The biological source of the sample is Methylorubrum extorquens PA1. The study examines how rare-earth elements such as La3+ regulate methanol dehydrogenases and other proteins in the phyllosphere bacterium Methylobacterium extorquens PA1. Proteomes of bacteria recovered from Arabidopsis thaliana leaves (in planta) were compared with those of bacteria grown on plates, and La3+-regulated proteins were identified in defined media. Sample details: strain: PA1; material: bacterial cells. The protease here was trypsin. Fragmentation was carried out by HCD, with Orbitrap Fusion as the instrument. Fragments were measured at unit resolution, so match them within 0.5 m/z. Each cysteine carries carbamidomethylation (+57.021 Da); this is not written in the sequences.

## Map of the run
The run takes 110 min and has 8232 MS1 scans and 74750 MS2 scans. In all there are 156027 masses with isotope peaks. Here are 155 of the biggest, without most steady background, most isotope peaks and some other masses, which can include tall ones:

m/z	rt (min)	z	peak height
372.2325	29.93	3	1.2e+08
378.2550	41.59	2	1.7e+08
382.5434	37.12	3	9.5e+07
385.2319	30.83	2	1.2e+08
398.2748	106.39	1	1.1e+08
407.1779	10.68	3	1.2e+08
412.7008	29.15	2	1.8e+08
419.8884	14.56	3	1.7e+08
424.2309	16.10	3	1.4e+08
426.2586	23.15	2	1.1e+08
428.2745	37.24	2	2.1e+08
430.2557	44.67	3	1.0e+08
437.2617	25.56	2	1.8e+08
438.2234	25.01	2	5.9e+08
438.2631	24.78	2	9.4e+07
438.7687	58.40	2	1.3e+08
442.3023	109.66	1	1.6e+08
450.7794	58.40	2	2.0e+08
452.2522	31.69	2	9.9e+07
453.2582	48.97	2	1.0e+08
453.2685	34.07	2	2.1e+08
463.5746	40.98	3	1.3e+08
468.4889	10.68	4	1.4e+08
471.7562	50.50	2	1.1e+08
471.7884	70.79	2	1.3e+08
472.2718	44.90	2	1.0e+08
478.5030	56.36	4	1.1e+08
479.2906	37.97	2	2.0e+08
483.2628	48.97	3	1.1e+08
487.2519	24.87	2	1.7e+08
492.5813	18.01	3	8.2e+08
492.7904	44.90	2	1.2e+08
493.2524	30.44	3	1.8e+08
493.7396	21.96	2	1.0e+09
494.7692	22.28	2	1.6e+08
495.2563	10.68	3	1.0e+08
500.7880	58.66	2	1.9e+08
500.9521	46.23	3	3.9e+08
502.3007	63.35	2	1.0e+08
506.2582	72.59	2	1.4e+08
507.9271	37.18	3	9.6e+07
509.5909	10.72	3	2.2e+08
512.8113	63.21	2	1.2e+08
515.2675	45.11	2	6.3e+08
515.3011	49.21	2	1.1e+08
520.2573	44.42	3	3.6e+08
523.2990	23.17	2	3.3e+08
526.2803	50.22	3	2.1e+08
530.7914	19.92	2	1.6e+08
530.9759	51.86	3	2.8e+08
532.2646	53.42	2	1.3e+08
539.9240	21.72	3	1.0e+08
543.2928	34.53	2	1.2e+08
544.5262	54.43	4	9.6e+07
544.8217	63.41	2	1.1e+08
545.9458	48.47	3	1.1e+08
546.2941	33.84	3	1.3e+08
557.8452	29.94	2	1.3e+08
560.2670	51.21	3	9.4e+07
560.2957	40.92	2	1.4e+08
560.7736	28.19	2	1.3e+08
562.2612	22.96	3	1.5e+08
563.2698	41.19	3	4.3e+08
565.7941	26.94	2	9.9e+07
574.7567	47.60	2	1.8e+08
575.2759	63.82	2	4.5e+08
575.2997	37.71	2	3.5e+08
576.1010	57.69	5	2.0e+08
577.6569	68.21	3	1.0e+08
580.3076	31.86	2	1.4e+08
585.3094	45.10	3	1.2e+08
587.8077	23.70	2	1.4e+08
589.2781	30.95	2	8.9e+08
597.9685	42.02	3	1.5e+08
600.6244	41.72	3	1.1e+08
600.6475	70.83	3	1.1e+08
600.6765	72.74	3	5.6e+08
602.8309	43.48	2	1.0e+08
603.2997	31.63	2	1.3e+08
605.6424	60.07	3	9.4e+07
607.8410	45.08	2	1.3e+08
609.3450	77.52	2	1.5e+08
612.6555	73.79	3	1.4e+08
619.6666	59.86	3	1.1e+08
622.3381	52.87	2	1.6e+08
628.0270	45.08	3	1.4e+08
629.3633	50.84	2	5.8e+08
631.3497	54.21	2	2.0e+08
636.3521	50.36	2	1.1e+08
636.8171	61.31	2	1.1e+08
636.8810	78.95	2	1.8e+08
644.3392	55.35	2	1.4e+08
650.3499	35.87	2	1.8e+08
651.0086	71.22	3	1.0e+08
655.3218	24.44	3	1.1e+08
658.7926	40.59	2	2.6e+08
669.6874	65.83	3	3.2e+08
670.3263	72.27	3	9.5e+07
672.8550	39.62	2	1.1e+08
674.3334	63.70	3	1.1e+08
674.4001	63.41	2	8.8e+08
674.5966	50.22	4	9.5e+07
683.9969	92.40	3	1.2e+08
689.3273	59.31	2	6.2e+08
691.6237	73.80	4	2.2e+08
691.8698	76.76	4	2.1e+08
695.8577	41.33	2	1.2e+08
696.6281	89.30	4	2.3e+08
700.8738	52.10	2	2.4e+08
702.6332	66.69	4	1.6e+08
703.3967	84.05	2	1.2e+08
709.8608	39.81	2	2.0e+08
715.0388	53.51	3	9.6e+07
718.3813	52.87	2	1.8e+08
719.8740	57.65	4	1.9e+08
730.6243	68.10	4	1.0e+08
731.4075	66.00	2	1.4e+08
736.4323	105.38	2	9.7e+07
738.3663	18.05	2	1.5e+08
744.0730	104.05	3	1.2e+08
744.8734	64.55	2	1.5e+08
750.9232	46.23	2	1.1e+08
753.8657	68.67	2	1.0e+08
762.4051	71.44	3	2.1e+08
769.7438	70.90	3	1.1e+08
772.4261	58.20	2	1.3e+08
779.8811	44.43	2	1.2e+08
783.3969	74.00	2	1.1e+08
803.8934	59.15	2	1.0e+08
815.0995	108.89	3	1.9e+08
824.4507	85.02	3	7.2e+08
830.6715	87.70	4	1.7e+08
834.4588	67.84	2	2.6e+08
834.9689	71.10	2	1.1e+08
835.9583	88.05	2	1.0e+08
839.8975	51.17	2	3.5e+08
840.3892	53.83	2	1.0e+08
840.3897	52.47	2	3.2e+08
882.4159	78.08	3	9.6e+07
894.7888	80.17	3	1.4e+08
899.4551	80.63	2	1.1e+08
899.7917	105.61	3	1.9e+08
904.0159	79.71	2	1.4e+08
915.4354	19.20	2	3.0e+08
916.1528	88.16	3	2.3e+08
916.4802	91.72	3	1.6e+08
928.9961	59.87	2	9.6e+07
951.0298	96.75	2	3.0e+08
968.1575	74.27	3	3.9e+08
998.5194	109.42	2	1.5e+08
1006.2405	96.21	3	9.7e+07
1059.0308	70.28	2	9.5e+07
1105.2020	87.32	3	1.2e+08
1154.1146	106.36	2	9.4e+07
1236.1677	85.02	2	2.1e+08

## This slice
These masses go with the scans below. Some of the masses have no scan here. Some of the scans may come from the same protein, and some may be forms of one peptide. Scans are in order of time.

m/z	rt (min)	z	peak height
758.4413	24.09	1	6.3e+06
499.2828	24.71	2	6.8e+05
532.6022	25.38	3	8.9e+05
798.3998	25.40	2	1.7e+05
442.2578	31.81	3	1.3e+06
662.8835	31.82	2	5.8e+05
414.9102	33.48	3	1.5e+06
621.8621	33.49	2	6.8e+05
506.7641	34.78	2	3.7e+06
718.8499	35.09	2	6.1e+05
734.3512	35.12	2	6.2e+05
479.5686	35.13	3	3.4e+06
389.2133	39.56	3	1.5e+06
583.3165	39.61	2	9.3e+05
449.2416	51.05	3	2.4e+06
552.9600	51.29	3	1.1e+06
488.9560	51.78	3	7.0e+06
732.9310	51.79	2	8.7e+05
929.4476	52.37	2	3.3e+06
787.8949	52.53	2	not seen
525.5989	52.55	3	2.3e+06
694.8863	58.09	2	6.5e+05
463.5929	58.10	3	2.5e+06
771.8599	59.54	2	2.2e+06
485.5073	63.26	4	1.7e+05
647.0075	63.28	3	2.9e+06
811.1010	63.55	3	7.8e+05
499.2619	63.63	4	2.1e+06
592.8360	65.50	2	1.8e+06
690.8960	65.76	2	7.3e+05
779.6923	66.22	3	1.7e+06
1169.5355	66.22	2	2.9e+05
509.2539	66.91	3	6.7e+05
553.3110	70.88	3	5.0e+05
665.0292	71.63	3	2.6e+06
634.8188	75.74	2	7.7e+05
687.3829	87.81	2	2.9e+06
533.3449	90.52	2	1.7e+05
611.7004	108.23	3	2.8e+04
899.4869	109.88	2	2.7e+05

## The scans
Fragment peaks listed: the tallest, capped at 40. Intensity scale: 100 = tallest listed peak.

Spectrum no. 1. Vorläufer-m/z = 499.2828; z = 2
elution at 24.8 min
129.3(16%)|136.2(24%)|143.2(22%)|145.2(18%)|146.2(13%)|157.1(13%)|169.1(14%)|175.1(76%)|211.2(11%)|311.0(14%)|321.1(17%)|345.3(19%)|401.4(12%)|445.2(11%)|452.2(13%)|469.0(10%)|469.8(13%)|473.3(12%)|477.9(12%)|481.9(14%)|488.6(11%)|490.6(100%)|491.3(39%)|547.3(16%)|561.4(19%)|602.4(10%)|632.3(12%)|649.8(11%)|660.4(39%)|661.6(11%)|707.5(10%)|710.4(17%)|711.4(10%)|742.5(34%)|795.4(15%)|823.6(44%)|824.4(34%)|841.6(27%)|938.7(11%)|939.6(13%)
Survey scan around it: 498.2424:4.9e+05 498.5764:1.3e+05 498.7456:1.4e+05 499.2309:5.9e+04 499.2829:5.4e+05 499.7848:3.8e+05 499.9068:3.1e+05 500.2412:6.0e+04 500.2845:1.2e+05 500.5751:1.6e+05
Peak identities: 129.3 is a1, 136.2 is imm(Y), 175.1 is y1, 473.3 is b4-NH3, 490.6 is p-H2O++, 547.3 is b5, 660.4 is b6, 661.6 is b6 isotope, 742.5 is y6, 823.6 is b7, 841.6 is y7
ID: RVAYGLYR
ID confidence: 0.99
From: Isoleucine--tRNA ligase (ileS, B7L2F7, Methylorubrum extorquens)

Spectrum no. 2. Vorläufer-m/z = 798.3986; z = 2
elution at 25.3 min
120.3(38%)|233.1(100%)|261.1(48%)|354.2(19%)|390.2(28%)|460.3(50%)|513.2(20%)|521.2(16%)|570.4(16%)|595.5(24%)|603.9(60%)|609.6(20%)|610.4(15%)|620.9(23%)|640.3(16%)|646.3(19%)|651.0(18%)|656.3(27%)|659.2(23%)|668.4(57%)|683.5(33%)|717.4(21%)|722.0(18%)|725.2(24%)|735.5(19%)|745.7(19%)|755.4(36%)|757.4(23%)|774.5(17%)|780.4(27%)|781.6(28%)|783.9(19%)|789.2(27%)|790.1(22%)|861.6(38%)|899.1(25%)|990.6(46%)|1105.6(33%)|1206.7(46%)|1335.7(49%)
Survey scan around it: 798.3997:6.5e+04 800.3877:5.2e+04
Peak identities: 233.1 is a2, 261.1 is b2, 390.2 is b3, 460.3 is y4, 603.9 is y11++, 668.4 is y12++, 717.4 is b6-H2O, 725.2 is y13++, 735.5 is b6, 757.4 is y7-NH3, 774.5 is y7, 861.6 is y8, 990.6 is y9, 1105.6 is y10, 1206.7 is y11, 1335.7 is y12
ID: FLETDESQSVGQKK
ID confidence: 0.99
From: DNA-binding protein (BK022_21500, A0A1S1P0C1, Methylorubrum extorquens)

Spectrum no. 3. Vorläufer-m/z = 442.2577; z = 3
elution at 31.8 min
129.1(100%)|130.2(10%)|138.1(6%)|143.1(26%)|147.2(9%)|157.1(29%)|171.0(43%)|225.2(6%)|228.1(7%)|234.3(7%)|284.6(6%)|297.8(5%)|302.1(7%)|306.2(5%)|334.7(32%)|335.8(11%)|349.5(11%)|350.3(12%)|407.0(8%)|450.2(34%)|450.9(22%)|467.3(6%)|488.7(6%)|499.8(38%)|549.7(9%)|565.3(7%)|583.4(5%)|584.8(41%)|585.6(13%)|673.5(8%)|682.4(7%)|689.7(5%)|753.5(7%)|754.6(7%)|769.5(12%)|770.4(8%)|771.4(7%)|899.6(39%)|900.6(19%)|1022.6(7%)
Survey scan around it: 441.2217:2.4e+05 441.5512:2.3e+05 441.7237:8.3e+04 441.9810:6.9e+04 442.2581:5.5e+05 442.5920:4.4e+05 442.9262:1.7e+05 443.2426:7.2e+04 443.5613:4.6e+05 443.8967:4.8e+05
Peak identities: 129.1 is a2 or y1-H2O, 147.2 is y1, 157.1 is b2, 225.2 is y6+++, 228.1 is b3, 450.2 is y8++, 499.8 is y9++, 549.7 is y10++, 584.8 is y11++, 673.5 is y6, 899.6 is y8, 900.6 is y8 isotope
ID: GVAVVPERAEGIK
ID confidence: 0.99
From: Isoleucine--tRNA ligase (ileS, B7L2F7, Methylorubrum extorquens)

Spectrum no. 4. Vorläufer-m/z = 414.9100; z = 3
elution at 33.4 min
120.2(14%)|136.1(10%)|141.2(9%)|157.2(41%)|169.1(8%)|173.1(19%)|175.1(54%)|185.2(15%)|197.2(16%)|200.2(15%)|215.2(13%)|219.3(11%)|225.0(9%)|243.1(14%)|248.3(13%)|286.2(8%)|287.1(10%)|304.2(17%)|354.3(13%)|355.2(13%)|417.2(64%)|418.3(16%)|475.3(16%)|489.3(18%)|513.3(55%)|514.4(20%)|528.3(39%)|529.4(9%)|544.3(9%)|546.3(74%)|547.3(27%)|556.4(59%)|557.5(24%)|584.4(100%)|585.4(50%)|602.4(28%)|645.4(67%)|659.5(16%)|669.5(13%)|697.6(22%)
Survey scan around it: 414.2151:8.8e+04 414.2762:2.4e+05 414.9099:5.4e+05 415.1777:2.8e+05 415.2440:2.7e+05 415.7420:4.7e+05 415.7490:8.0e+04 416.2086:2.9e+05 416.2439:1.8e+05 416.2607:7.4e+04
Peak identities: 157.2 is y1-H2O, 175.1 is y1, 248.3 is b5-H2O++, 286.2 is y2-H2O, 304.2 is y2, 355.2 is b3, 417.2 is y3, 418.3 is y3 isotope, 513.3 is b5, 514.4 is b5 isotope, 528.3 is y4-H2O, 529.4 is y4-H2O isotope, 544.3 is y10++, 546.3 is y4, 547.3 is y4 isotope, 584.4 is b6, 585.4 is b6 isotope, 697.6 is b7
ID: RVVTGALEIER
ID confidence: 0.99
From: Isoleucine--tRNA ligase (ileS, B7L2F7, Methylorubrum extorquens)

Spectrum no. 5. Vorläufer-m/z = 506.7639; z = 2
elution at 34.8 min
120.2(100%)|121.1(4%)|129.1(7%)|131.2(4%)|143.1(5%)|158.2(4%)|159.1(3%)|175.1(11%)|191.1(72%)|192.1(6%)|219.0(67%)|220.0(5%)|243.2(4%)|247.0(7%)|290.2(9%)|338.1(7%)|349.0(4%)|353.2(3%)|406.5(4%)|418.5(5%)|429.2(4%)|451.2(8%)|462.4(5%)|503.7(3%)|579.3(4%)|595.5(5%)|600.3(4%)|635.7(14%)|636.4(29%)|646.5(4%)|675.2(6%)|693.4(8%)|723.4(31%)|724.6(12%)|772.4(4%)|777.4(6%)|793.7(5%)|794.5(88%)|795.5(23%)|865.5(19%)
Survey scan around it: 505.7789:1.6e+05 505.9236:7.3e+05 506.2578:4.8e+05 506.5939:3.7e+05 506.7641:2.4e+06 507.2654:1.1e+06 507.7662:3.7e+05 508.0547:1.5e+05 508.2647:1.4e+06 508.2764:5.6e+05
Peak identities: 158.2 is y1-NH3, 175.1 is y1, 191.1 is a2, 219.0 is b2, 290.2 is b3 or y4++, 338.1 is y2, 451.2 is y3, 579.3 is y4, 636.4 is y5, 675.2 is b7, 723.4 is y6, 724.6 is y6 isotope, 777.4 is y7-NH3, 794.5 is y7, 795.5 is y7 isotope, 865.5 is y8
ID: FAASGQLYR
ID confidence: 0.99
From: Isoleucine--tRNA ligase (ileS, B7L2F7, Methylorubrum extorquens)

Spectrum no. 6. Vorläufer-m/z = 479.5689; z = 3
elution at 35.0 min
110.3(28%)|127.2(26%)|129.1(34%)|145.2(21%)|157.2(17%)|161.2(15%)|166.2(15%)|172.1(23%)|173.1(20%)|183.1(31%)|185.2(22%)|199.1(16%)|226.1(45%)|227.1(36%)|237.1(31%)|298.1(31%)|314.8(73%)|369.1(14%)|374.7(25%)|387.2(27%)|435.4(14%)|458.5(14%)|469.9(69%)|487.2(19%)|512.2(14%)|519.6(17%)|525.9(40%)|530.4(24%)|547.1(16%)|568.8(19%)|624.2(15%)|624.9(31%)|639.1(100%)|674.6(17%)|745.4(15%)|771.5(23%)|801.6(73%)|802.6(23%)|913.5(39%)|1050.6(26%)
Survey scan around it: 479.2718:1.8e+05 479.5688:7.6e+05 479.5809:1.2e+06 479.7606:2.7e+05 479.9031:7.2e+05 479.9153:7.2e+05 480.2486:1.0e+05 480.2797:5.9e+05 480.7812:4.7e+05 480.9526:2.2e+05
Peak identities: 110.3 is imm(H), 157.2 is a2, 161.2 is y2, 185.2 is b2, 298.1 is y6++, 387.2 is y4, 525.9 is b9++, 639.1 is b11++, 674.6 is b12++ or y12-H2O++, 771.5 is b6, 913.5 is b8, 1050.6 is b9
ID: ALREWDAAHPEAA
ID confidence: 0.99
From: Isoleucine--tRNA ligase (ileS, B7L2F7, Methylorubrum extorquens)

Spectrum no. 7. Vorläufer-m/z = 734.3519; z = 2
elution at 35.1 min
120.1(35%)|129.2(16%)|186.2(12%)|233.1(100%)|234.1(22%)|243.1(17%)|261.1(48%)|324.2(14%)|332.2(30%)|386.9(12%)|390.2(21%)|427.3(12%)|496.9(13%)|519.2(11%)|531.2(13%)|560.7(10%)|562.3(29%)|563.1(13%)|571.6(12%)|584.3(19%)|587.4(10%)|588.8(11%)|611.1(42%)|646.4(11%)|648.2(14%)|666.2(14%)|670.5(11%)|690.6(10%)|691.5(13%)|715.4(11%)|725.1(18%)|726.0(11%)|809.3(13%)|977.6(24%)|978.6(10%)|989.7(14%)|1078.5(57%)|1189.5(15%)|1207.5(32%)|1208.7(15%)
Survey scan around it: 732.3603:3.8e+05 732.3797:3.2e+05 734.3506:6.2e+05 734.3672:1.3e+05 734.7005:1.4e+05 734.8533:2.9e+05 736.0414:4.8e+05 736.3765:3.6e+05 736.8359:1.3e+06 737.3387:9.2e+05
Against scan 2, the neutral mass is about 128.09 Da lighter. The peaks in common include scan 2's b2 and b3. Moved by the same mass: scan 2's y4 to 332.2 (y3 here), y7 to 646.4 (y6 here), y10 to 977.6 (y9 here), y11 to 1078.5 (y10 here), y12 to 1207.5 (y11 here).
Peak identities: 129.2 is y1-H2O, 233.1 is a2, 243.1 is b2-H2O, 261.1 is b2, 324.2 is y6++, 332.2 is y3, 390.2 is b3, 646.4 is y6, 715.4 is y7-H2O, 977.6 is y9, 978.6 is y9 isotope, 1078.5 is y10, 1189.5 is y11-H2O, 1207.5 is y11
ID: FLETDESQSVGQK
ID confidence: 0.90
From: DNA-binding protein (BK022_21500, A0A1S1P0C1, Methylorubrum extorquens)

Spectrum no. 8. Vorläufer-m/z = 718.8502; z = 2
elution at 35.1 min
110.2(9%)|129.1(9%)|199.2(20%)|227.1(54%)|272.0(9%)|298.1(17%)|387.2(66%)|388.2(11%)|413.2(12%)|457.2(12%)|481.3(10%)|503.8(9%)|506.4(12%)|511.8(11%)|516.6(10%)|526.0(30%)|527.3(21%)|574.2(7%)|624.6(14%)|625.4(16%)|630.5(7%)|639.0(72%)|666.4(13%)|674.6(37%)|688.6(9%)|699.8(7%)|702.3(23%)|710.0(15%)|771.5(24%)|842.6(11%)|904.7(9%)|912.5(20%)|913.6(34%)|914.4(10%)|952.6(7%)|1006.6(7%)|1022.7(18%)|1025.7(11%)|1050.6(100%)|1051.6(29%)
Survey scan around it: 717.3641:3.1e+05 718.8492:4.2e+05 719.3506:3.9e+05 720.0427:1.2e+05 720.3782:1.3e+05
The same neutral mass as scan 6, at another charge and at about the same time. Shared peaks include scan 6's b6, b8, b9, b9++, b11++ and y4.
Peak identities: 110.2 is imm(H), 387.2 is y4, 388.2 is y4 isotope, 526.0 is b9++, 574.2 is b10++, 639.0 is b11++, 666.4 is y7, 674.6 is b12++ or y12-H2O++, 710.0 is p-H2O++, 771.5 is b6, 842.6 is b7, 913.6 is b8, 914.4 is b8 isotope, 1050.6 is b9, 1051.6 is b9 isotope
ID: ALREWDAAHPEAA
ID confidence: 0.99
From: Isoleucine--tRNA ligase (ileS, B7L2F7, Methylorubrum extorquens)

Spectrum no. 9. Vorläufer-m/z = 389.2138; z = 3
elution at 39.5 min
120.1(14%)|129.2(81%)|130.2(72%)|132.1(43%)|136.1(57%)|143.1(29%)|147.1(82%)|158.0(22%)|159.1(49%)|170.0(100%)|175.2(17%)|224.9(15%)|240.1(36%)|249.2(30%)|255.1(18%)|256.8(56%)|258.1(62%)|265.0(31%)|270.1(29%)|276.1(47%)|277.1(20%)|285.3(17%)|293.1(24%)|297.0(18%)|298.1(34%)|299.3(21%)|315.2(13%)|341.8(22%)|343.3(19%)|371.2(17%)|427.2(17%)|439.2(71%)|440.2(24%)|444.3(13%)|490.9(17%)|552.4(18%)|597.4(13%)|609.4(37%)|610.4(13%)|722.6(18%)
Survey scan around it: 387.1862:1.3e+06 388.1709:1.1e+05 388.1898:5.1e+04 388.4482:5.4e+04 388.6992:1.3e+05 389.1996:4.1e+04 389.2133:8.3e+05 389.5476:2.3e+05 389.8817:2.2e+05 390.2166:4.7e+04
Peak identities: 129.2 is y1-H2O, 136.1 is imm(Y), 147.1 is y1, 159.1 is imm(W), 270.1 is b4-H2O++, 276.1 is y2, 315.2 is b2, 427.2 is b3-NH3, 439.2 is y3, 440.2 is y3 isotope, 444.3 is b3, 552.4 is y4, 609.4 is y5, 610.4 is y5 isotope, 722.6 is y6
ID: WKEIGLYEK
ID confidence: 0.99
From: Isoleucine--tRNA ligase (ileS, B7L2F7, Methylorubrum extorquens)

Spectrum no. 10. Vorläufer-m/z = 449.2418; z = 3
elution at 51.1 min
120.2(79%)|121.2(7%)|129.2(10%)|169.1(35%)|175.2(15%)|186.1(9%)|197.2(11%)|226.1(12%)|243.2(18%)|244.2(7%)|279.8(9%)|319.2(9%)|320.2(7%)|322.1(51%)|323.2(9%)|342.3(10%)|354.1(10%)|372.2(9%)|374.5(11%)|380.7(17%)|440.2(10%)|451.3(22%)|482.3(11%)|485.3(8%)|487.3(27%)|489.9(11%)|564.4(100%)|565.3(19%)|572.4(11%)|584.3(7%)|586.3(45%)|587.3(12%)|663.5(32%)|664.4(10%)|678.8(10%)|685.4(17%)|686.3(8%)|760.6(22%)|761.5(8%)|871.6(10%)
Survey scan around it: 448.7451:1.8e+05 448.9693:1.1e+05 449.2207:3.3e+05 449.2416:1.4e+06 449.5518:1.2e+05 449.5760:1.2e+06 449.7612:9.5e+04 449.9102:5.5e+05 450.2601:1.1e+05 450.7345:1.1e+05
Peak identities: 120.2 is imm(F), 175.2 is y1, 226.1 is b2-NH3 or y3++, 243.2 is b2, 322.1 is y2, 342.3 is b6++, 380.7 is y6++, 451.3 is y3, 487.3 is b4, 564.4 is y4, 565.3 is y4 isotope, 586.3 is b5 or b10++, 663.5 is y5, 664.4 is y5 isotope, 760.6 is y6, 761.5 is y6 isotope
ID: NKDEVPVLEFR
ID confidence: 0.98
From: Isoleucine--tRNA ligase (ileS, B7L2F7, Methylorubrum extorquens)

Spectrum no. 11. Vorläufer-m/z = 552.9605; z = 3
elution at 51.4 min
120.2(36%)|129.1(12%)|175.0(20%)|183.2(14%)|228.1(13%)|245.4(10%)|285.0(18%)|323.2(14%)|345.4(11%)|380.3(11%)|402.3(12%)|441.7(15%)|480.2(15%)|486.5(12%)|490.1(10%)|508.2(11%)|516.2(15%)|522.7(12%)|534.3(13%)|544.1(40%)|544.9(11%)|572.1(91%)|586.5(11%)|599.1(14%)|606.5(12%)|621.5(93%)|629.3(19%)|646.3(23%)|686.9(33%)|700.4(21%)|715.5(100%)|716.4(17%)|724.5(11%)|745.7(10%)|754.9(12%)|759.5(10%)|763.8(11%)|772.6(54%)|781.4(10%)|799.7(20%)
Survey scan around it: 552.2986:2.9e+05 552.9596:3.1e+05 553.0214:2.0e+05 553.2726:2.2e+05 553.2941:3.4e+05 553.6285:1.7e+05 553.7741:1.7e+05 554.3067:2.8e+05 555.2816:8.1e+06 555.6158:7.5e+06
Peak identities: 175.0 is y1, 228.1 is b2, 285.0 is b3, 508.2 is y8++, 572.1 is y10++, 621.5 is y11++, 629.3 is y5-NH3, 646.3 is y5, 686.9 is y12++, 715.5 is y13++, 772.6 is y14++, 781.4 is b8-H2O
ID: INGMVAGRPDWVVSR
ID confidence: 0.99
From: Isoleucine--tRNA ligase (ileS, B7L2F7, Methylorubrum extorquens)

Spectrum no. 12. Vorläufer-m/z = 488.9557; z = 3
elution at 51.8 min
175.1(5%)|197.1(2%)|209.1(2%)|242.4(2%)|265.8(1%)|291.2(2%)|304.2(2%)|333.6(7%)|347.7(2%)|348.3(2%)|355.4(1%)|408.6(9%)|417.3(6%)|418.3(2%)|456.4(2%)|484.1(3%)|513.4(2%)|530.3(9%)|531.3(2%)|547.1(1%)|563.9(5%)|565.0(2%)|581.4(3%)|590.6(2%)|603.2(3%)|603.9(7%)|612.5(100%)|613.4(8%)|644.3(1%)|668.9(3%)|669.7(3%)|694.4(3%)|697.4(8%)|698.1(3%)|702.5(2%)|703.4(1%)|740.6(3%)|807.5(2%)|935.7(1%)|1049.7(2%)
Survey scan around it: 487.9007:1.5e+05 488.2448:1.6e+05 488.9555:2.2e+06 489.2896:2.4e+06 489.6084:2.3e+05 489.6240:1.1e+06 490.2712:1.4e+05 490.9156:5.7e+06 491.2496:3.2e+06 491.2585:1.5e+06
Peak identities: 175.1 is y1, 304.2 is y2, 408.6 is y10+++, 417.3 is y3, 418.3 is y3 isotope, 530.3 is y4, 531.3 is y4 isotope, 563.9 is y9++, 581.4 is b11++, 612.5 is y10++, 668.9 is y11++, 697.4 is y12++, 740.6 is y6
ID: AGLPTREPLLLER
ID confidence: 0.99
From: Isoleucine--tRNA ligase (ileS, B7L2F7, Methylorubrum extorquens)

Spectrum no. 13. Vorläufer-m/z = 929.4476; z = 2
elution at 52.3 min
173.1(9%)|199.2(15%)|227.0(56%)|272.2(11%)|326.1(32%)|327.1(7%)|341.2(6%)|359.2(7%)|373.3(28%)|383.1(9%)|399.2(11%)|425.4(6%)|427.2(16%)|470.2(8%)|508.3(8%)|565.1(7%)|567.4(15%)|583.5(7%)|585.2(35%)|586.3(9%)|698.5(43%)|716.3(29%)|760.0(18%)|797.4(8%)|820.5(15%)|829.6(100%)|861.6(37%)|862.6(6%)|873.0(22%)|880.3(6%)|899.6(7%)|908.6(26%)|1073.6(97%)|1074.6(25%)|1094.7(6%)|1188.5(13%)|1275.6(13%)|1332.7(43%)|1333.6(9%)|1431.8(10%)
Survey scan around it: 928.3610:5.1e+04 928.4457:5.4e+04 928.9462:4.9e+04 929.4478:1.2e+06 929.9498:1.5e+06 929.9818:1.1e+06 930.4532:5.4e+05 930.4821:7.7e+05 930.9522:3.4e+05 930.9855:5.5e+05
Peak identities: 173.1 is a2, 272.2 is y2, 373.3 is y3, 399.2 is a4, 427.2 is b4, 508.3 is b5-H2O, 698.5 is y6, 716.3 is y13++, 820.5 is y15-H2O++, 829.6 is y15++, 861.6 is y7, 862.6 is y7 isotope, 880.3 is y16++, 1073.6 is y9, 1074.6 is y9 isotope, 1188.5 is y10, 1275.6 is y11, 1332.7 is y12, 1333.6 is y12 isotope, 1431.8 is y13
ID: VTPEVGSDPDYPEVTPR
ID confidence: 0.99
From: Isoleucine--tRNA ligase (ileS, B7L2F7, Methylorubrum extorquens)

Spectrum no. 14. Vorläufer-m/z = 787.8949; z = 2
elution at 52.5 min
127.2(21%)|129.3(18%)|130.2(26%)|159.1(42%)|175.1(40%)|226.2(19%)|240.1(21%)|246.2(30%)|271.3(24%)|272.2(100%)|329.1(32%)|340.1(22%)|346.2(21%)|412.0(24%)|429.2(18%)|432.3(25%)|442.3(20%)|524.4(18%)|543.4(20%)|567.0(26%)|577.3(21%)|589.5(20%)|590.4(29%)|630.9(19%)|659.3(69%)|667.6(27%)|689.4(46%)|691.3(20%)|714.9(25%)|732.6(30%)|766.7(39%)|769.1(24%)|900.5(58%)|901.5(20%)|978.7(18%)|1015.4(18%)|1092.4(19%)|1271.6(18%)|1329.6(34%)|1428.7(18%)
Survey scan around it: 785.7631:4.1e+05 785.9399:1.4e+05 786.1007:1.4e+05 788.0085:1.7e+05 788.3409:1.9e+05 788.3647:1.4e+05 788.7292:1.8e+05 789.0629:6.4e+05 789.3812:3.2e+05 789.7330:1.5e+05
Peak identities: 240.1 is b3-H2O, 246.2 is y2, 412.0 is b5, 543.4 is b11++, 630.9 is y11++, 659.3 is y12++, 714.9 is b14++ or y13-H2O++, 1092.4 is y9, 1329.6 is b13, 1428.7 is b14
ID: AGEGPADAFRLDEVK
ID confidence: 0.99
From: Isoleucine--tRNA ligase (ileS, B7L2F7, Methylorubrum extorquens)

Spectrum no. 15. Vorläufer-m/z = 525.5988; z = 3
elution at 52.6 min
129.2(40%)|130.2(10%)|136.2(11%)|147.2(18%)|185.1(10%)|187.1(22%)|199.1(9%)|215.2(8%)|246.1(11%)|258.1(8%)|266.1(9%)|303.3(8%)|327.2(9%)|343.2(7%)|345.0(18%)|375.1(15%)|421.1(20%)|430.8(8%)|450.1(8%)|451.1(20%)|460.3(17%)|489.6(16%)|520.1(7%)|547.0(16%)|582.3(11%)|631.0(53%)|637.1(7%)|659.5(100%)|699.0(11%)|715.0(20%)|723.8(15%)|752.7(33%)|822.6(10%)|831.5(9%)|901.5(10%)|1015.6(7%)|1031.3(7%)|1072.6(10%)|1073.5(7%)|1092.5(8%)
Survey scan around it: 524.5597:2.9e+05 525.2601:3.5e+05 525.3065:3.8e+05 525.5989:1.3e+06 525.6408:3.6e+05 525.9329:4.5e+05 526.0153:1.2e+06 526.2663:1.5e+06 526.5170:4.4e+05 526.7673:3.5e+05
The same neutral mass as scan 14, in a different charge state and at about the same time. Recurring here: that scan's y2, y9, y11++ and y12++.
Peak identities: 129.2 is b2 or y1-H2O, 147.2 is y1, 246.1 is y2, 258.1 is b3, 375.1 is y3, 421.1 is y11+++, 489.6 is y8++, 547.0 is y9++, 582.3 is y10++, 631.0 is y11++, 659.5 is y12++, 715.0 is b14++ or y13-H2O++, 723.8 is y13++, 752.7 is y14++, 1092.5 is y9
ID: AGEGPADAFRLDEVK
ID confidence: 0.99
From: Isoleucine--tRNA ligase (ileS, B7L2F7, Methylorubrum extorquens)

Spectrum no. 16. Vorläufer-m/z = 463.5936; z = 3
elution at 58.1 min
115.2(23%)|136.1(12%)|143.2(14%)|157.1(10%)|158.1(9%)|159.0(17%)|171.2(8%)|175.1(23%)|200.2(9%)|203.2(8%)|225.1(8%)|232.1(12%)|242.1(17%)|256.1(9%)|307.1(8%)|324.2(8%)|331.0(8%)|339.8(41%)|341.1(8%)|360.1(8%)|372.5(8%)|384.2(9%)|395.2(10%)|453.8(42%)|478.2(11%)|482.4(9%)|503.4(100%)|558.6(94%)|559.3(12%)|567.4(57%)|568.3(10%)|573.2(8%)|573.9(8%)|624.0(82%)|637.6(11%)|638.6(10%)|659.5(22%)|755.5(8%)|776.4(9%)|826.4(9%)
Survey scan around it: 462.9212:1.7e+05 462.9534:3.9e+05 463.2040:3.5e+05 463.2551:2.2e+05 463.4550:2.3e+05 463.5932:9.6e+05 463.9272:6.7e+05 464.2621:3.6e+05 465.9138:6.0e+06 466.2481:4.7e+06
Peak identities: 143.2 is b2, 157.1 is y1-H2O, 175.1 is y1, 256.1 is b3, 339.8 is y5++, 384.2 is b4, 453.8 is y7++, 478.2 is y3, 503.4 is y8++, 567.4 is y9++, 624.0 is y10++, 659.5 is y11++, 776.4 is y6-NH3
ID: AALQVIDEAFRR
ID confidence: 0.99
From: Isoleucine--tRNA ligase (ileS, B7L2F7, Methylorubrum extorquens)

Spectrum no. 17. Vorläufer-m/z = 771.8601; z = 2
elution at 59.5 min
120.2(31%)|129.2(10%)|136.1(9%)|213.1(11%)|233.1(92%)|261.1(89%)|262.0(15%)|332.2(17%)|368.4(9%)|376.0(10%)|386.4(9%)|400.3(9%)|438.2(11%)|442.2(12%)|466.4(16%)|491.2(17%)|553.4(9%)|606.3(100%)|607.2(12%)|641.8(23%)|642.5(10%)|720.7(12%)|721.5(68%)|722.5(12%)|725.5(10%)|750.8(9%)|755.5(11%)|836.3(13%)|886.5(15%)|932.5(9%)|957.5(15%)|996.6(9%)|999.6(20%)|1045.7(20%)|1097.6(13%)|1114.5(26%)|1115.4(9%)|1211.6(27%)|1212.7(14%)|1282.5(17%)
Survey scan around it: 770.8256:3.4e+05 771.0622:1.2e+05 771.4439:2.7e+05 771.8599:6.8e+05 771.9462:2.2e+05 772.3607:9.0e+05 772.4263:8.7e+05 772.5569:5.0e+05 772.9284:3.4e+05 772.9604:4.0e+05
Peak identities: 129.2 is y1-H2O, 136.1 is imm(Y), 233.1 is a2, 261.1 is b2, 332.2 is b3, 553.4 is y4, 606.3 is y10++, 641.8 is y11++, 721.5 is y6, 722.5 is y6 isotope, 836.3 is y7, 999.6 is y8, 1114.5 is y9, 1115.4 is y9 isotope, 1211.6 is y10, 1212.7 is y10 isotope, 1282.5 is y11
ID: FLAPDYDPANYEK
ID confidence: 0.99
From: Isoleucine--tRNA ligase (ileS, B7L2F7, Methylorubrum extorquens)

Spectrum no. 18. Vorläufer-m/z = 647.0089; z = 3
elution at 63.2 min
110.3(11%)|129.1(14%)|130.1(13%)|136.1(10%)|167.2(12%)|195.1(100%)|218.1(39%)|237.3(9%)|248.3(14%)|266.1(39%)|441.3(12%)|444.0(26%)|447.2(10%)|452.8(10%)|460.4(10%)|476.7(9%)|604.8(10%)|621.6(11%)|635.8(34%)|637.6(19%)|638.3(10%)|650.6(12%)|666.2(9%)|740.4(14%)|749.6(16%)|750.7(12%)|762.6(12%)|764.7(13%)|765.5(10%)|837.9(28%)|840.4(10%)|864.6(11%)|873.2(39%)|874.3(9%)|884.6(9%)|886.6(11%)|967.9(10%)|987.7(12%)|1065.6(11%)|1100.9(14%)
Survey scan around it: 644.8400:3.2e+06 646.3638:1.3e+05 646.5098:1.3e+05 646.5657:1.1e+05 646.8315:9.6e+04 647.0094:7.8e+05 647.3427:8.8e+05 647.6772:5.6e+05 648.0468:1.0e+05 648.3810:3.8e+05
Peak identities: 110.3 is imm(H), 129.1 is y1-H2O, 136.1 is imm(Y), 167.2 is a2 or y3++, 195.1 is b2, 218.1 is y2, 248.3 is b3-H2O, 266.1 is b3, 444.0 is y8++, 476.7 is b9++, 740.4 is b7, 749.6 is y7, 837.9 is y15++, 873.2 is y16++, 886.6 is y8, 987.7 is y9
ID: GHAPYDVVLTHGFVLDAK
ID confidence: 0.99
From: Isoleucine--tRNA ligase (ileS, B7L2F7, Methylorubrum extorquens)

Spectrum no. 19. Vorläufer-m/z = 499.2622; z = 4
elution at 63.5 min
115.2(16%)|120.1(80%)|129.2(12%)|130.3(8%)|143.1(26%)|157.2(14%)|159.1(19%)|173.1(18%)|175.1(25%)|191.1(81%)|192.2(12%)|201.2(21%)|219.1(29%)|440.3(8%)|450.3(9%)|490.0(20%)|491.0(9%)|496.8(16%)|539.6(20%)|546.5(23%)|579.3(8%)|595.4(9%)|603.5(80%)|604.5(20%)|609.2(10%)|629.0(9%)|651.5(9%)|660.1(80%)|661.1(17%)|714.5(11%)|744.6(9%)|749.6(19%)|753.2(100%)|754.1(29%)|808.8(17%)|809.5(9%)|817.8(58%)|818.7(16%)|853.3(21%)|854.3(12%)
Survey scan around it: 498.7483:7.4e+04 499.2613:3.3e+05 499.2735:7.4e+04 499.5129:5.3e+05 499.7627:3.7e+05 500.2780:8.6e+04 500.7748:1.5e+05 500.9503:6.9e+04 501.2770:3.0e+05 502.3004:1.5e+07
Peak identities: 120.1 is imm(F), 159.1 is imm(W), 175.1 is y1, 191.1 is a2, 219.1 is b2, 450.3 is y3, 490.0 is b5 or y7++, 546.5 is y8++, 579.3 is y4, 603.5 is y9++, 660.1 is y10++, 753.2 is y11++, 817.8 is y12++, 853.3 is y13++
ID: AFAAEWLNIQRDEFKR
ID confidence: 0.99
From: Isoleucine--tRNA ligase (ileS, B7L2F7, Methylorubrum extorquens)

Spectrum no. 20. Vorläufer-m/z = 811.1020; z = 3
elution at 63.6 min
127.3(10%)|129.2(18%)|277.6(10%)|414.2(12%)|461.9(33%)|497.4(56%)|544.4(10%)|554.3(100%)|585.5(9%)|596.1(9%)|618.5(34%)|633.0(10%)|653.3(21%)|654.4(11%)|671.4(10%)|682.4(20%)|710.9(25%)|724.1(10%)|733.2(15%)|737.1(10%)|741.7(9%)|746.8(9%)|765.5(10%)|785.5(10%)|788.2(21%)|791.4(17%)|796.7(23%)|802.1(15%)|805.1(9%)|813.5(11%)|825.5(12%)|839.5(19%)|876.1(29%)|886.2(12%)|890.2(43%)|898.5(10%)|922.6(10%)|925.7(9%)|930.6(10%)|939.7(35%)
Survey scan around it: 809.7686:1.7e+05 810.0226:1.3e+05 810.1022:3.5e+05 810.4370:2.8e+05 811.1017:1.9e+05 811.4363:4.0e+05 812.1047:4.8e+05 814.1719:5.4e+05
Peak identities: 277.6 is y5++, 461.9 is b8++, 497.4 is b9++, 554.3 is y5, 618.5 is b11++, 653.3 is y6, 682.4 is b12++, 724.1 is b13-H2O++, 733.2 is b13++, 785.5 is b7, 805.1 is p-H2O+++, 839.5 is y7, 890.2 is b15++, 922.6 is b8, 930.6 is b16-H2O++, 939.7 is b16++
ID: TLRETALHAIEQTQWVPPQGR
ID confidence: 0.90
From: Isoleucine--tRNA ligase (ileS, B7L2F7, Methylorubrum extorquens)

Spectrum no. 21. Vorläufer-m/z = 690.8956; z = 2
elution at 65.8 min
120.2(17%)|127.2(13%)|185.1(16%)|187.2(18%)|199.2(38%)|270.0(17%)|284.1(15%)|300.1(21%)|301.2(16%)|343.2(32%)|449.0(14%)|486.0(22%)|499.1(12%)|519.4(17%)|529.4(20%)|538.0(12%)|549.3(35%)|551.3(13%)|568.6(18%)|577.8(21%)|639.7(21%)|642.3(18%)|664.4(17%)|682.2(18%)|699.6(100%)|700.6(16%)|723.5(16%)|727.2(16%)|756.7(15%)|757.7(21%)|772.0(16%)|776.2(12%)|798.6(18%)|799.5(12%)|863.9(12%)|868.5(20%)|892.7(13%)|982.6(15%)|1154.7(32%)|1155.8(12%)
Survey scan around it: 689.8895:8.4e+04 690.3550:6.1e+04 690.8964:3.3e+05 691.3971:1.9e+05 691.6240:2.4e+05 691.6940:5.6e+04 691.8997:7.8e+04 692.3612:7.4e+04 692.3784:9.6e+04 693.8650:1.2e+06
Peak identities: 199.2 is a2, 284.1 is b3, 343.2 is y3, 529.4 is y5, 549.3 is y11++, 577.8 is y12++, 642.3 is y6, 664.4 is b7-H2O, 682.2 is p-H2O++, 699.6 is y7, 700.6 is y7 isotope, 798.6 is y8, 868.5 is y9-NH3, 982.6 is y10-H2O, 1154.7 is y12, 1155.8 is y12 isotope
ID: LIGPDSVGLSVPAR
ID confidence: 0.99
From: Bifunctional acetate--CoA ligase family protein/GNAT family N-acetyltransferase (KEC54_27215, A0AAX3WEL0, Methylorubrum extorquens)

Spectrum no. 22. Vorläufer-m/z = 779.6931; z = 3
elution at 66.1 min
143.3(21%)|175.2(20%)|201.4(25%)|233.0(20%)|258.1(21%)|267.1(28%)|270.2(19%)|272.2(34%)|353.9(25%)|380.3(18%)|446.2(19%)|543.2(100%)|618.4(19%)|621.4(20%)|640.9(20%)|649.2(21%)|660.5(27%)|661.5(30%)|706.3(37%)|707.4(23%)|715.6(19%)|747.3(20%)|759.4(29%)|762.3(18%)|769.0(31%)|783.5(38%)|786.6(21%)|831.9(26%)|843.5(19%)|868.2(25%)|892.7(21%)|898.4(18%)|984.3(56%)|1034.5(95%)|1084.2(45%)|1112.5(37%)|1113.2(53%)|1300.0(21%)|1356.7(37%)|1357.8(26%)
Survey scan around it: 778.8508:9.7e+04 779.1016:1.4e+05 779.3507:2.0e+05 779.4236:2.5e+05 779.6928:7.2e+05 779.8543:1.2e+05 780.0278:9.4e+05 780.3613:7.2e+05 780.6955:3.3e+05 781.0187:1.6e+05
Peak identities: 175.2 is y1, 270.2 is b3, 272.2 is y5++ or b6++, 353.9 is y6++, 446.2 is y4, 543.2 is y5 or b6, 621.4 is b11++ or y11-H2O++, 706.3 is y6, 715.6 is b13++, 747.3 is y13++, 759.4 is y7-H2O, 984.3 is y17++, 1034.5 is y18++, 1084.2 is y19++, 1112.5 is y20++, 1356.7 is y12, 1357.8 is y12 isotope
ID: LGVTGDWDHPYSTMAYPAEAR
ID confidence: 0.99
From: Isoleucine--tRNA ligase (ileS, B7L2F7, Methylorubrum extorquens)

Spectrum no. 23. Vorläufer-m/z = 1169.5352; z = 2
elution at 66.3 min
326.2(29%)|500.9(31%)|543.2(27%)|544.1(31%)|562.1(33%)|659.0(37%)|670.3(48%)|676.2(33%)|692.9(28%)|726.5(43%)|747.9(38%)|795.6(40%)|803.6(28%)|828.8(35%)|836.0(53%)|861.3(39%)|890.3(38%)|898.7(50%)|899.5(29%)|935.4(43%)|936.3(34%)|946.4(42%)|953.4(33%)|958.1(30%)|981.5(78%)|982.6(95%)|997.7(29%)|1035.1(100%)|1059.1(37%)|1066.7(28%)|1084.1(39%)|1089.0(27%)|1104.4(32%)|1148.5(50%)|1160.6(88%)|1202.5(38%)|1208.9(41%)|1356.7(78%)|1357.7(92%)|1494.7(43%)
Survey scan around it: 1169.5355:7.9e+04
Peak identities: 543.2 is y5 or b6, 981.5 is b9, 1084.1 is y19++, 1356.7 is y12
ID: LGVTGDWDHPYSTMAYPAEAR picked at isotope +1
ID confidence: 0.25
From: Isoleucine--tRNA ligase (ileS, B7L2F7, Methylorubrum extorquens), if the peptide is right

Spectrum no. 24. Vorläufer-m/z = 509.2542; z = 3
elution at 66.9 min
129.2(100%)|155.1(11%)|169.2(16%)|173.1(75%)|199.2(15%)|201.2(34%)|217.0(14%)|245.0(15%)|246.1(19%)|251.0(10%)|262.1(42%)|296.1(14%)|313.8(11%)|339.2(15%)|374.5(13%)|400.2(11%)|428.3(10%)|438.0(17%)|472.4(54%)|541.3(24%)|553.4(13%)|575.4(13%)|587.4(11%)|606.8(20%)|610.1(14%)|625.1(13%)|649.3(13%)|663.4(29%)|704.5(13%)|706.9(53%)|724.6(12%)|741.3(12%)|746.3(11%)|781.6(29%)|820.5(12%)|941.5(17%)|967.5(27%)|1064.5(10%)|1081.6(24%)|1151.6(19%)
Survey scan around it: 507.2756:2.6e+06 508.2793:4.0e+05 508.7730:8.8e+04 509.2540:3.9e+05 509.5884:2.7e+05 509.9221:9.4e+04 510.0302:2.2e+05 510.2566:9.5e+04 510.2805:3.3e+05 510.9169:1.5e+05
Peak identities: 173.1 is a2, 201.2 is b2, 262.1 is y2, 472.4 is y4, 541.3 is y9++ or b5-H2O, 587.4 is y5, 606.8 is y10++, 663.4 is y11++, 706.9 is y12++, 724.6 is y6, 781.6 is y7, 967.5 is y8, 1081.6 is y9, 1151.6 is b10
ID: LSLMNWGHDPLKD
ID confidence: 0.99
From: DNA-binding protein (BK022_21500, A0A1S1P0C1, Methylorubrum extorquens)

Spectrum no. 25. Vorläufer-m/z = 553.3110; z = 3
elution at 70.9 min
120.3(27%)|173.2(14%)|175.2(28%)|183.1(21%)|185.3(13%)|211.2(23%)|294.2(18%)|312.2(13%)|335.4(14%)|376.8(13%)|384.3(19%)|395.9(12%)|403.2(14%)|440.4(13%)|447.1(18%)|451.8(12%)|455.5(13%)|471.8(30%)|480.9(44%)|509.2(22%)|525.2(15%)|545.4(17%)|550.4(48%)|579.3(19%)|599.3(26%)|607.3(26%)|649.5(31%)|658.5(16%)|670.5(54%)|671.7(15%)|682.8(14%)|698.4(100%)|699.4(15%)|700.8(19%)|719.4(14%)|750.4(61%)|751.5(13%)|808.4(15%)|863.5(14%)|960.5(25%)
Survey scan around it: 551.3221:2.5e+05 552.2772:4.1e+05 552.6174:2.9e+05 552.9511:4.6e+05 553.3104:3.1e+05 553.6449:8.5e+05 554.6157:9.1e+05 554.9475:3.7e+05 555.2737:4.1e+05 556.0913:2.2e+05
Peak identities: 175.2 is y1, 403.2 is y3, 471.8 is y8-H2O++, 480.9 is y8++, 550.4 is y4, 599.3 is b5, 649.5 is y5, 698.4 is b6, 699.4 is b6 isotope, 750.4 is y6, 751.5 is y6 isotope, 863.5 is y7, 960.5 is y8
ID: QRAWGVPITVFVER
ID confidence: 0.99
From: Isoleucine--tRNA ligase (ileS, B7L2F7, Methylorubrum extorquens)

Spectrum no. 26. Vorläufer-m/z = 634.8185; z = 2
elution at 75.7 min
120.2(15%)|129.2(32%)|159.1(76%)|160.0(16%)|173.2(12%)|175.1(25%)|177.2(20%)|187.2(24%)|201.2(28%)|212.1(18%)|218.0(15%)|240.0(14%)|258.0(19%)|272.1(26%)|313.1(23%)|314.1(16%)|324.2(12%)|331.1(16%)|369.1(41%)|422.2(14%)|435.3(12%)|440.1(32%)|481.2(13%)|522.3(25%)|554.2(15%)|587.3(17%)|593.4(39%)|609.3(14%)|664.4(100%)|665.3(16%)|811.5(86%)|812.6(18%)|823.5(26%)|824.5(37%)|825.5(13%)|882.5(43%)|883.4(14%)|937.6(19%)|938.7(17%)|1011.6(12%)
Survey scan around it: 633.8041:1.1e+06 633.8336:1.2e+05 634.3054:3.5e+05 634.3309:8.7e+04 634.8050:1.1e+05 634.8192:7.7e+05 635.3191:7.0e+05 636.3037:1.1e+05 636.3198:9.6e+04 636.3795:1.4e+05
Peak identities: 120.2 is imm(F), 159.1 is a2, 175.1 is y1, 187.2 is b2, 240.0 is b3-H2O, 258.0 is b3, 369.1 is b4-H2O, 435.3 is y3, 440.1 is b5-H2O, 522.3 is y4, 587.3 is b6-H2O, 593.4 is y5, 664.4 is y6, 665.3 is y6 isotope, 811.5 is y7, 812.6 is y7 isotope, 882.5 is y8, 883.4 is y8 isotope, 1011.6 is y9
ID: EGAEAFAASFLR
ID confidence: 0.99
From: Uncharacterized protein (TK0001_5250, A0A2N9AWX5, Methylorubrum extorquens)

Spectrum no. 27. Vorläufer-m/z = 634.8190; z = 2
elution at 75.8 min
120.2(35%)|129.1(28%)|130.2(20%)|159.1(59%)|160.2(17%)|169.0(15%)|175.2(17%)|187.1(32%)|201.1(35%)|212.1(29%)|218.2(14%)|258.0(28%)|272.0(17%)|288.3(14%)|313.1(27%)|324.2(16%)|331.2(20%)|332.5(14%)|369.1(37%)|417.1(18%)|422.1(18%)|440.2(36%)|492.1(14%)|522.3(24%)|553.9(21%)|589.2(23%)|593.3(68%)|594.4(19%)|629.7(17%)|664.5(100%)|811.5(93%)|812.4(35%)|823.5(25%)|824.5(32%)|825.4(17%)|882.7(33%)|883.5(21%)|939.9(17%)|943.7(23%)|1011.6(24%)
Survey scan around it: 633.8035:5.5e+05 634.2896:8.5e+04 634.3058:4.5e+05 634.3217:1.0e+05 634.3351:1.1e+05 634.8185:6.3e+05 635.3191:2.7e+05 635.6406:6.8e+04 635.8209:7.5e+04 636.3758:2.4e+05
Same precursor as scan 26 and at about the same time. The peaks in common include that scan's b3, y1, y4, y5, y6, y7, y8 and y9.
Peak identities: 120.2 is imm(F), 159.1 is a2, 175.2 is y1, 187.1 is b2, 258.0 is b3, 288.3 is y2, 369.1 is b4-H2O, 440.2 is b5-H2O, 522.3 is y4, 593.3 is y5, 594.4 is y5 isotope, 664.5 is y6, 811.5 is y7, 812.4 is y7 isotope, 882.7 is y8, 1011.6 is y9
ID: EGAEAFAASFLR
ID confidence: 0.99
From: Uncharacterized protein (TK0001_5250, A0A2N9AWX5, Methylorubrum extorquens)

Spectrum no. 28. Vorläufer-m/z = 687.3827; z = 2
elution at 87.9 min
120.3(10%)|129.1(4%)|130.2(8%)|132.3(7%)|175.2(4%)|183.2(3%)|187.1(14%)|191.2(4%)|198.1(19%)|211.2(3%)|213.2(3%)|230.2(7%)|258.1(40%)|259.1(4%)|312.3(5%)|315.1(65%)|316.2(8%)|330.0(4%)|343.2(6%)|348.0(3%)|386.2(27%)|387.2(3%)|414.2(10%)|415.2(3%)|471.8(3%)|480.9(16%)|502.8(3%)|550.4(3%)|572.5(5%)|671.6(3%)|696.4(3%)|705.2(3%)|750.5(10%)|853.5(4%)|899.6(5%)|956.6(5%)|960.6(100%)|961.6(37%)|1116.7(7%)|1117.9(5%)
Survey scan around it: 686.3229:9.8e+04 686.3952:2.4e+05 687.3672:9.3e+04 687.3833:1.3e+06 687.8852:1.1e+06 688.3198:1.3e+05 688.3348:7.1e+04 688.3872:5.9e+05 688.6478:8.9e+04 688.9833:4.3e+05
Against scan 25, this peptide measures about 284.16 Da lighter. Shared peaks include that scan's y1, y4, y6, y8 and y8++. Moved by the same mass: that scan's b5 to 315.1 (b3 here), b6 to 414.2 (b4 here).
Peak identities: 120.3 is imm(F), 175.2 is y1, 230.2 is a2, 258.1 is b2, 315.1 is b3, 386.2 is a4 or y3-NH3, 414.2 is b4, 415.2 is b4 isotope, 471.8 is y8-H2O++, 480.9 is y8++, 550.4 is y4, 750.5 is y6, 960.6 is y8, 961.6 is y8 isotope, 1116.7 is y10, 1117.9 is y10 isotope
ID: AWGVPITVFVER
ID confidence: 0.99
From: Isoleucine--tRNA ligase (ileS, B7L2F7, Methylorubrum extorquens)

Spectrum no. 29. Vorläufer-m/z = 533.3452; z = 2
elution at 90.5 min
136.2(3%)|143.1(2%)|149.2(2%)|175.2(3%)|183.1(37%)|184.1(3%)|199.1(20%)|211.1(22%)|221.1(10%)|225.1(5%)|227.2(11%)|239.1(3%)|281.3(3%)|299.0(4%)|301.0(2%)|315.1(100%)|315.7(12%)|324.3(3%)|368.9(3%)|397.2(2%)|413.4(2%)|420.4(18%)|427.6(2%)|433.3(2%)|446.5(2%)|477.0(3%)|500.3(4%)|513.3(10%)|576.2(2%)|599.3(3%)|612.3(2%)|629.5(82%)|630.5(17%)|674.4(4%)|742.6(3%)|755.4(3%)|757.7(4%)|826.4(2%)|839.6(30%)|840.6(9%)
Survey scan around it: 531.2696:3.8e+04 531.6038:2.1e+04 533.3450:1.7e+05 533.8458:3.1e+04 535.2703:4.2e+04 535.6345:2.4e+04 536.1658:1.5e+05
Peak identities: 175.2 is y1, 199.1 is a2, 227.2 is b2, 315.1 is y5++, 324.3 is b3, 420.4 is y7++ or b4-NH3, 477.0 is y8++, 612.3 is y5-NH3, 629.5 is y5, 630.5 is y5 isotope, 742.6 is y6, 839.6 is y7, 840.6 is y7 isotope
ID: LLPLPPFLR
ID confidence: 0.99
From: DNA repair protein RecO (recO, A9W1K0, Methylorubrum extorquens)

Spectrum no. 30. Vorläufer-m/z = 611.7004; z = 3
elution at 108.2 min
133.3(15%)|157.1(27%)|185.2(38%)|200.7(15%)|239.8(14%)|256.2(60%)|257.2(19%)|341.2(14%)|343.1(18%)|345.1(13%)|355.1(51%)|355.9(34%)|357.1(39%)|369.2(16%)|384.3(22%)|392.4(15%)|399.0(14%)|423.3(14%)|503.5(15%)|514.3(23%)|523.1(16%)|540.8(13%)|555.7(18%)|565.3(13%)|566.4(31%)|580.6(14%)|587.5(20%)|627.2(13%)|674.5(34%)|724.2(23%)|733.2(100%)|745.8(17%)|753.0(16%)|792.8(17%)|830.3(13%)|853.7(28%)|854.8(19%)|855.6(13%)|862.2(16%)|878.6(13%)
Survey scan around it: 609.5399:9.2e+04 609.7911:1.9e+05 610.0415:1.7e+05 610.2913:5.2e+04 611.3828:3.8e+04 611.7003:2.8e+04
Peak identities: 157.1 is y1-H2O or a2, 185.2 is b2, 256.2 is b3, 345.1 is y3, 369.2 is b4, 580.6 is b12++, 587.5 is y5, 674.5 is y6, 733.2 is y14++, 830.3 is b17++
ID: ALALPPLDLALASELIGR
ID confidence: 0.90
From: Bifunctional acetate--CoA ligase family protein/GNAT family N-acetyltransferase (KEC54_27215, A0AAX3WEL0, Methylorubrum extorquens)

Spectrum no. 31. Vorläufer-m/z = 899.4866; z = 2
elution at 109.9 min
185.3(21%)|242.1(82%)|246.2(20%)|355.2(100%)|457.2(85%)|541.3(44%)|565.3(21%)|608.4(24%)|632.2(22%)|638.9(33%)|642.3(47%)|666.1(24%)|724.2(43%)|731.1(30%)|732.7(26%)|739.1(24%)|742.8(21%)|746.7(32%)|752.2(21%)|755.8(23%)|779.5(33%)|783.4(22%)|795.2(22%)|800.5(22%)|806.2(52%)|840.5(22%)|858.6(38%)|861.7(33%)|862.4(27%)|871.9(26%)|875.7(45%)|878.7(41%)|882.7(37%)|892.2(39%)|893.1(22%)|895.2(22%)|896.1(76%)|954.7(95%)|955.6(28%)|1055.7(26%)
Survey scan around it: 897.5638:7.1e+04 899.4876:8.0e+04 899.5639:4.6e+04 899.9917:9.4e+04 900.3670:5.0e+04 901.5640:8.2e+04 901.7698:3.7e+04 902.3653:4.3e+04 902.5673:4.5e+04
Peak identities: 242.1 is b2, 355.2 is b3, 457.2 is y4, 541.3 is b4, 642.3 is b5, 840.5 is y7-NH3, 954.7 is y8, 955.6 is y8 isotope
ID: [Carbamyl]-VVIWTTTPWTLPANR
ID confidence: 0.90
From: Isoleucine--tRNA ligase (ileS, B7L2F7, Methylorubrum extorquens)

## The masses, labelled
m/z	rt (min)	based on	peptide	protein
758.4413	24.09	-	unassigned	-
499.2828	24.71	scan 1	RVAYGLYR	ileS
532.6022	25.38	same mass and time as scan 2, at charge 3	FLETDESQSVGQKK	DNA-binding protein (A0A1S1P0C1)
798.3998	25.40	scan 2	FLETDESQSVGQKK	DNA-binding protein (A0A1S1P0C1)
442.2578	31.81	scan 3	GVAVVPERAEGIK	ileS
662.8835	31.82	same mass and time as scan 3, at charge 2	GVAVVPERAEGIK	ileS
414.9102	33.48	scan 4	RVVTGALEIER	ileS
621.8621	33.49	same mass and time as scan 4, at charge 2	RVVTGALEIER	ileS
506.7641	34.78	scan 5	FAASGQLYR	ileS
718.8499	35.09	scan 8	ALREWDAAHPEAA	ileS
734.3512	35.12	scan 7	FLETDESQSVGQK	DNA-binding protein (A0A1S1P0C1)
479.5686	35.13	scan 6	ALREWDAAHPEAA	ileS
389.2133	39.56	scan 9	WKEIGLYEK	ileS
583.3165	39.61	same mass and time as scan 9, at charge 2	WKEIGLYEK	ileS
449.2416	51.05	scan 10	NKDEVPVLEFR	ileS
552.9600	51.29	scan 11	INGMVAGRPDWVVSR	ileS
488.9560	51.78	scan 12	AGLPTREPLLLER	ileS
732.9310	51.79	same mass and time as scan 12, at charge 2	AGLPTREPLLLER	ileS
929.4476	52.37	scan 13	VTPEVGSDPDYPEVTPR	ileS
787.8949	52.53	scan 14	AGEGPADAFRLDEVK	ileS
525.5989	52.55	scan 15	AGEGPADAFRLDEVK	ileS
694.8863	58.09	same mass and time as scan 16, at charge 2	AALQVIDEAFRR	ileS
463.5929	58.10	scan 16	AALQVIDEAFRR	ileS
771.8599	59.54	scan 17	FLAPDYDPANYEK	ileS
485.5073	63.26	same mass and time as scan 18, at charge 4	GHAPYDVVLTHGFVLDAK	ileS
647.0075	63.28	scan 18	GHAPYDVVLTHGFVLDAK	ileS
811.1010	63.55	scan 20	TLRETALHAIEQTQWVPPQGR	ileS
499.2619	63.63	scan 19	AFAAEWLNIQRDEFKR	ileS
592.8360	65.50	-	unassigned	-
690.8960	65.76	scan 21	LIGPDSVGLSVPAR	Bifunctional acetate--CoA ligase family protein/GNAT family N-acetyltransferase (A0AAX3WEL0)
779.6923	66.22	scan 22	LGVTGDWDHPYSTMAYPAEAR	ileS
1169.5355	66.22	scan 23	LGVTGDWDHPYSTMAYPAEAR picked at isotope +1 (only a guess)	ileS, if the peptide is right
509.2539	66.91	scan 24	LSLMNWGHDPLKD	DNA-binding protein (A0A1S1P0C1)
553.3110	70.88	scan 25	QRAWGVPITVFVER	ileS
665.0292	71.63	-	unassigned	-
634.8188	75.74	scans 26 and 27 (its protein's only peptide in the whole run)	EGAEAFAASFLR	Uncharacterized protein (A0A2N9AWX5) (rests on one peptide)
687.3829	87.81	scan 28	AWGVPITVFVER	ileS
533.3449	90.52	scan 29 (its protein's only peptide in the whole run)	LLPLPPFLR	recO (rests on one peptide)
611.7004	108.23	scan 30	ALALPPLDLALASELIGR	Bifunctional acetate--CoA ligase family protein/GNAT family N-acetyltransferase (A0AAX3WEL0)
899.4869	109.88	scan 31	[Carbamyl]-VVIWTTTPWTLPANR	ileS

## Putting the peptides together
- Scans 1, 3, 4, 5, 6, 8, 9, 10, 11, 12, 13, 14, 15, 16, 17, 18, 19, 20, 22, 25, 28 and 31: 20 peptides of Isoleucine--tRNA ligase (ileS, B7L2F7, Methylorubrum extorquens). These scans cover residues 30-51, 127-137, 142-178, 186-194, 243-257, 264-271, 473-493, 496-524, 560-572, 639-656, 803-814, 871-881, 925-952, 959-975 and 979-991 of its 991 residues. Scan 23 may belong here too.
- Scans 2, 7 and 24: 3 peptides of DNA-binding protein (BK022_21500, A0A1S1P0C1, Methylorubrum extorquens). These scans cover residues 28-41 and 103-115 of its 115 residues.
- Scans 21 and 30: 2 peptides of Bifunctional acetate--CoA ligase family protein/GNAT family N-acetyltransferase (KEC54_27215, A0AAX3WEL0, Methylorubrum extorquens). These scans cover residues 126-139 and 625-642 of its 900 residues.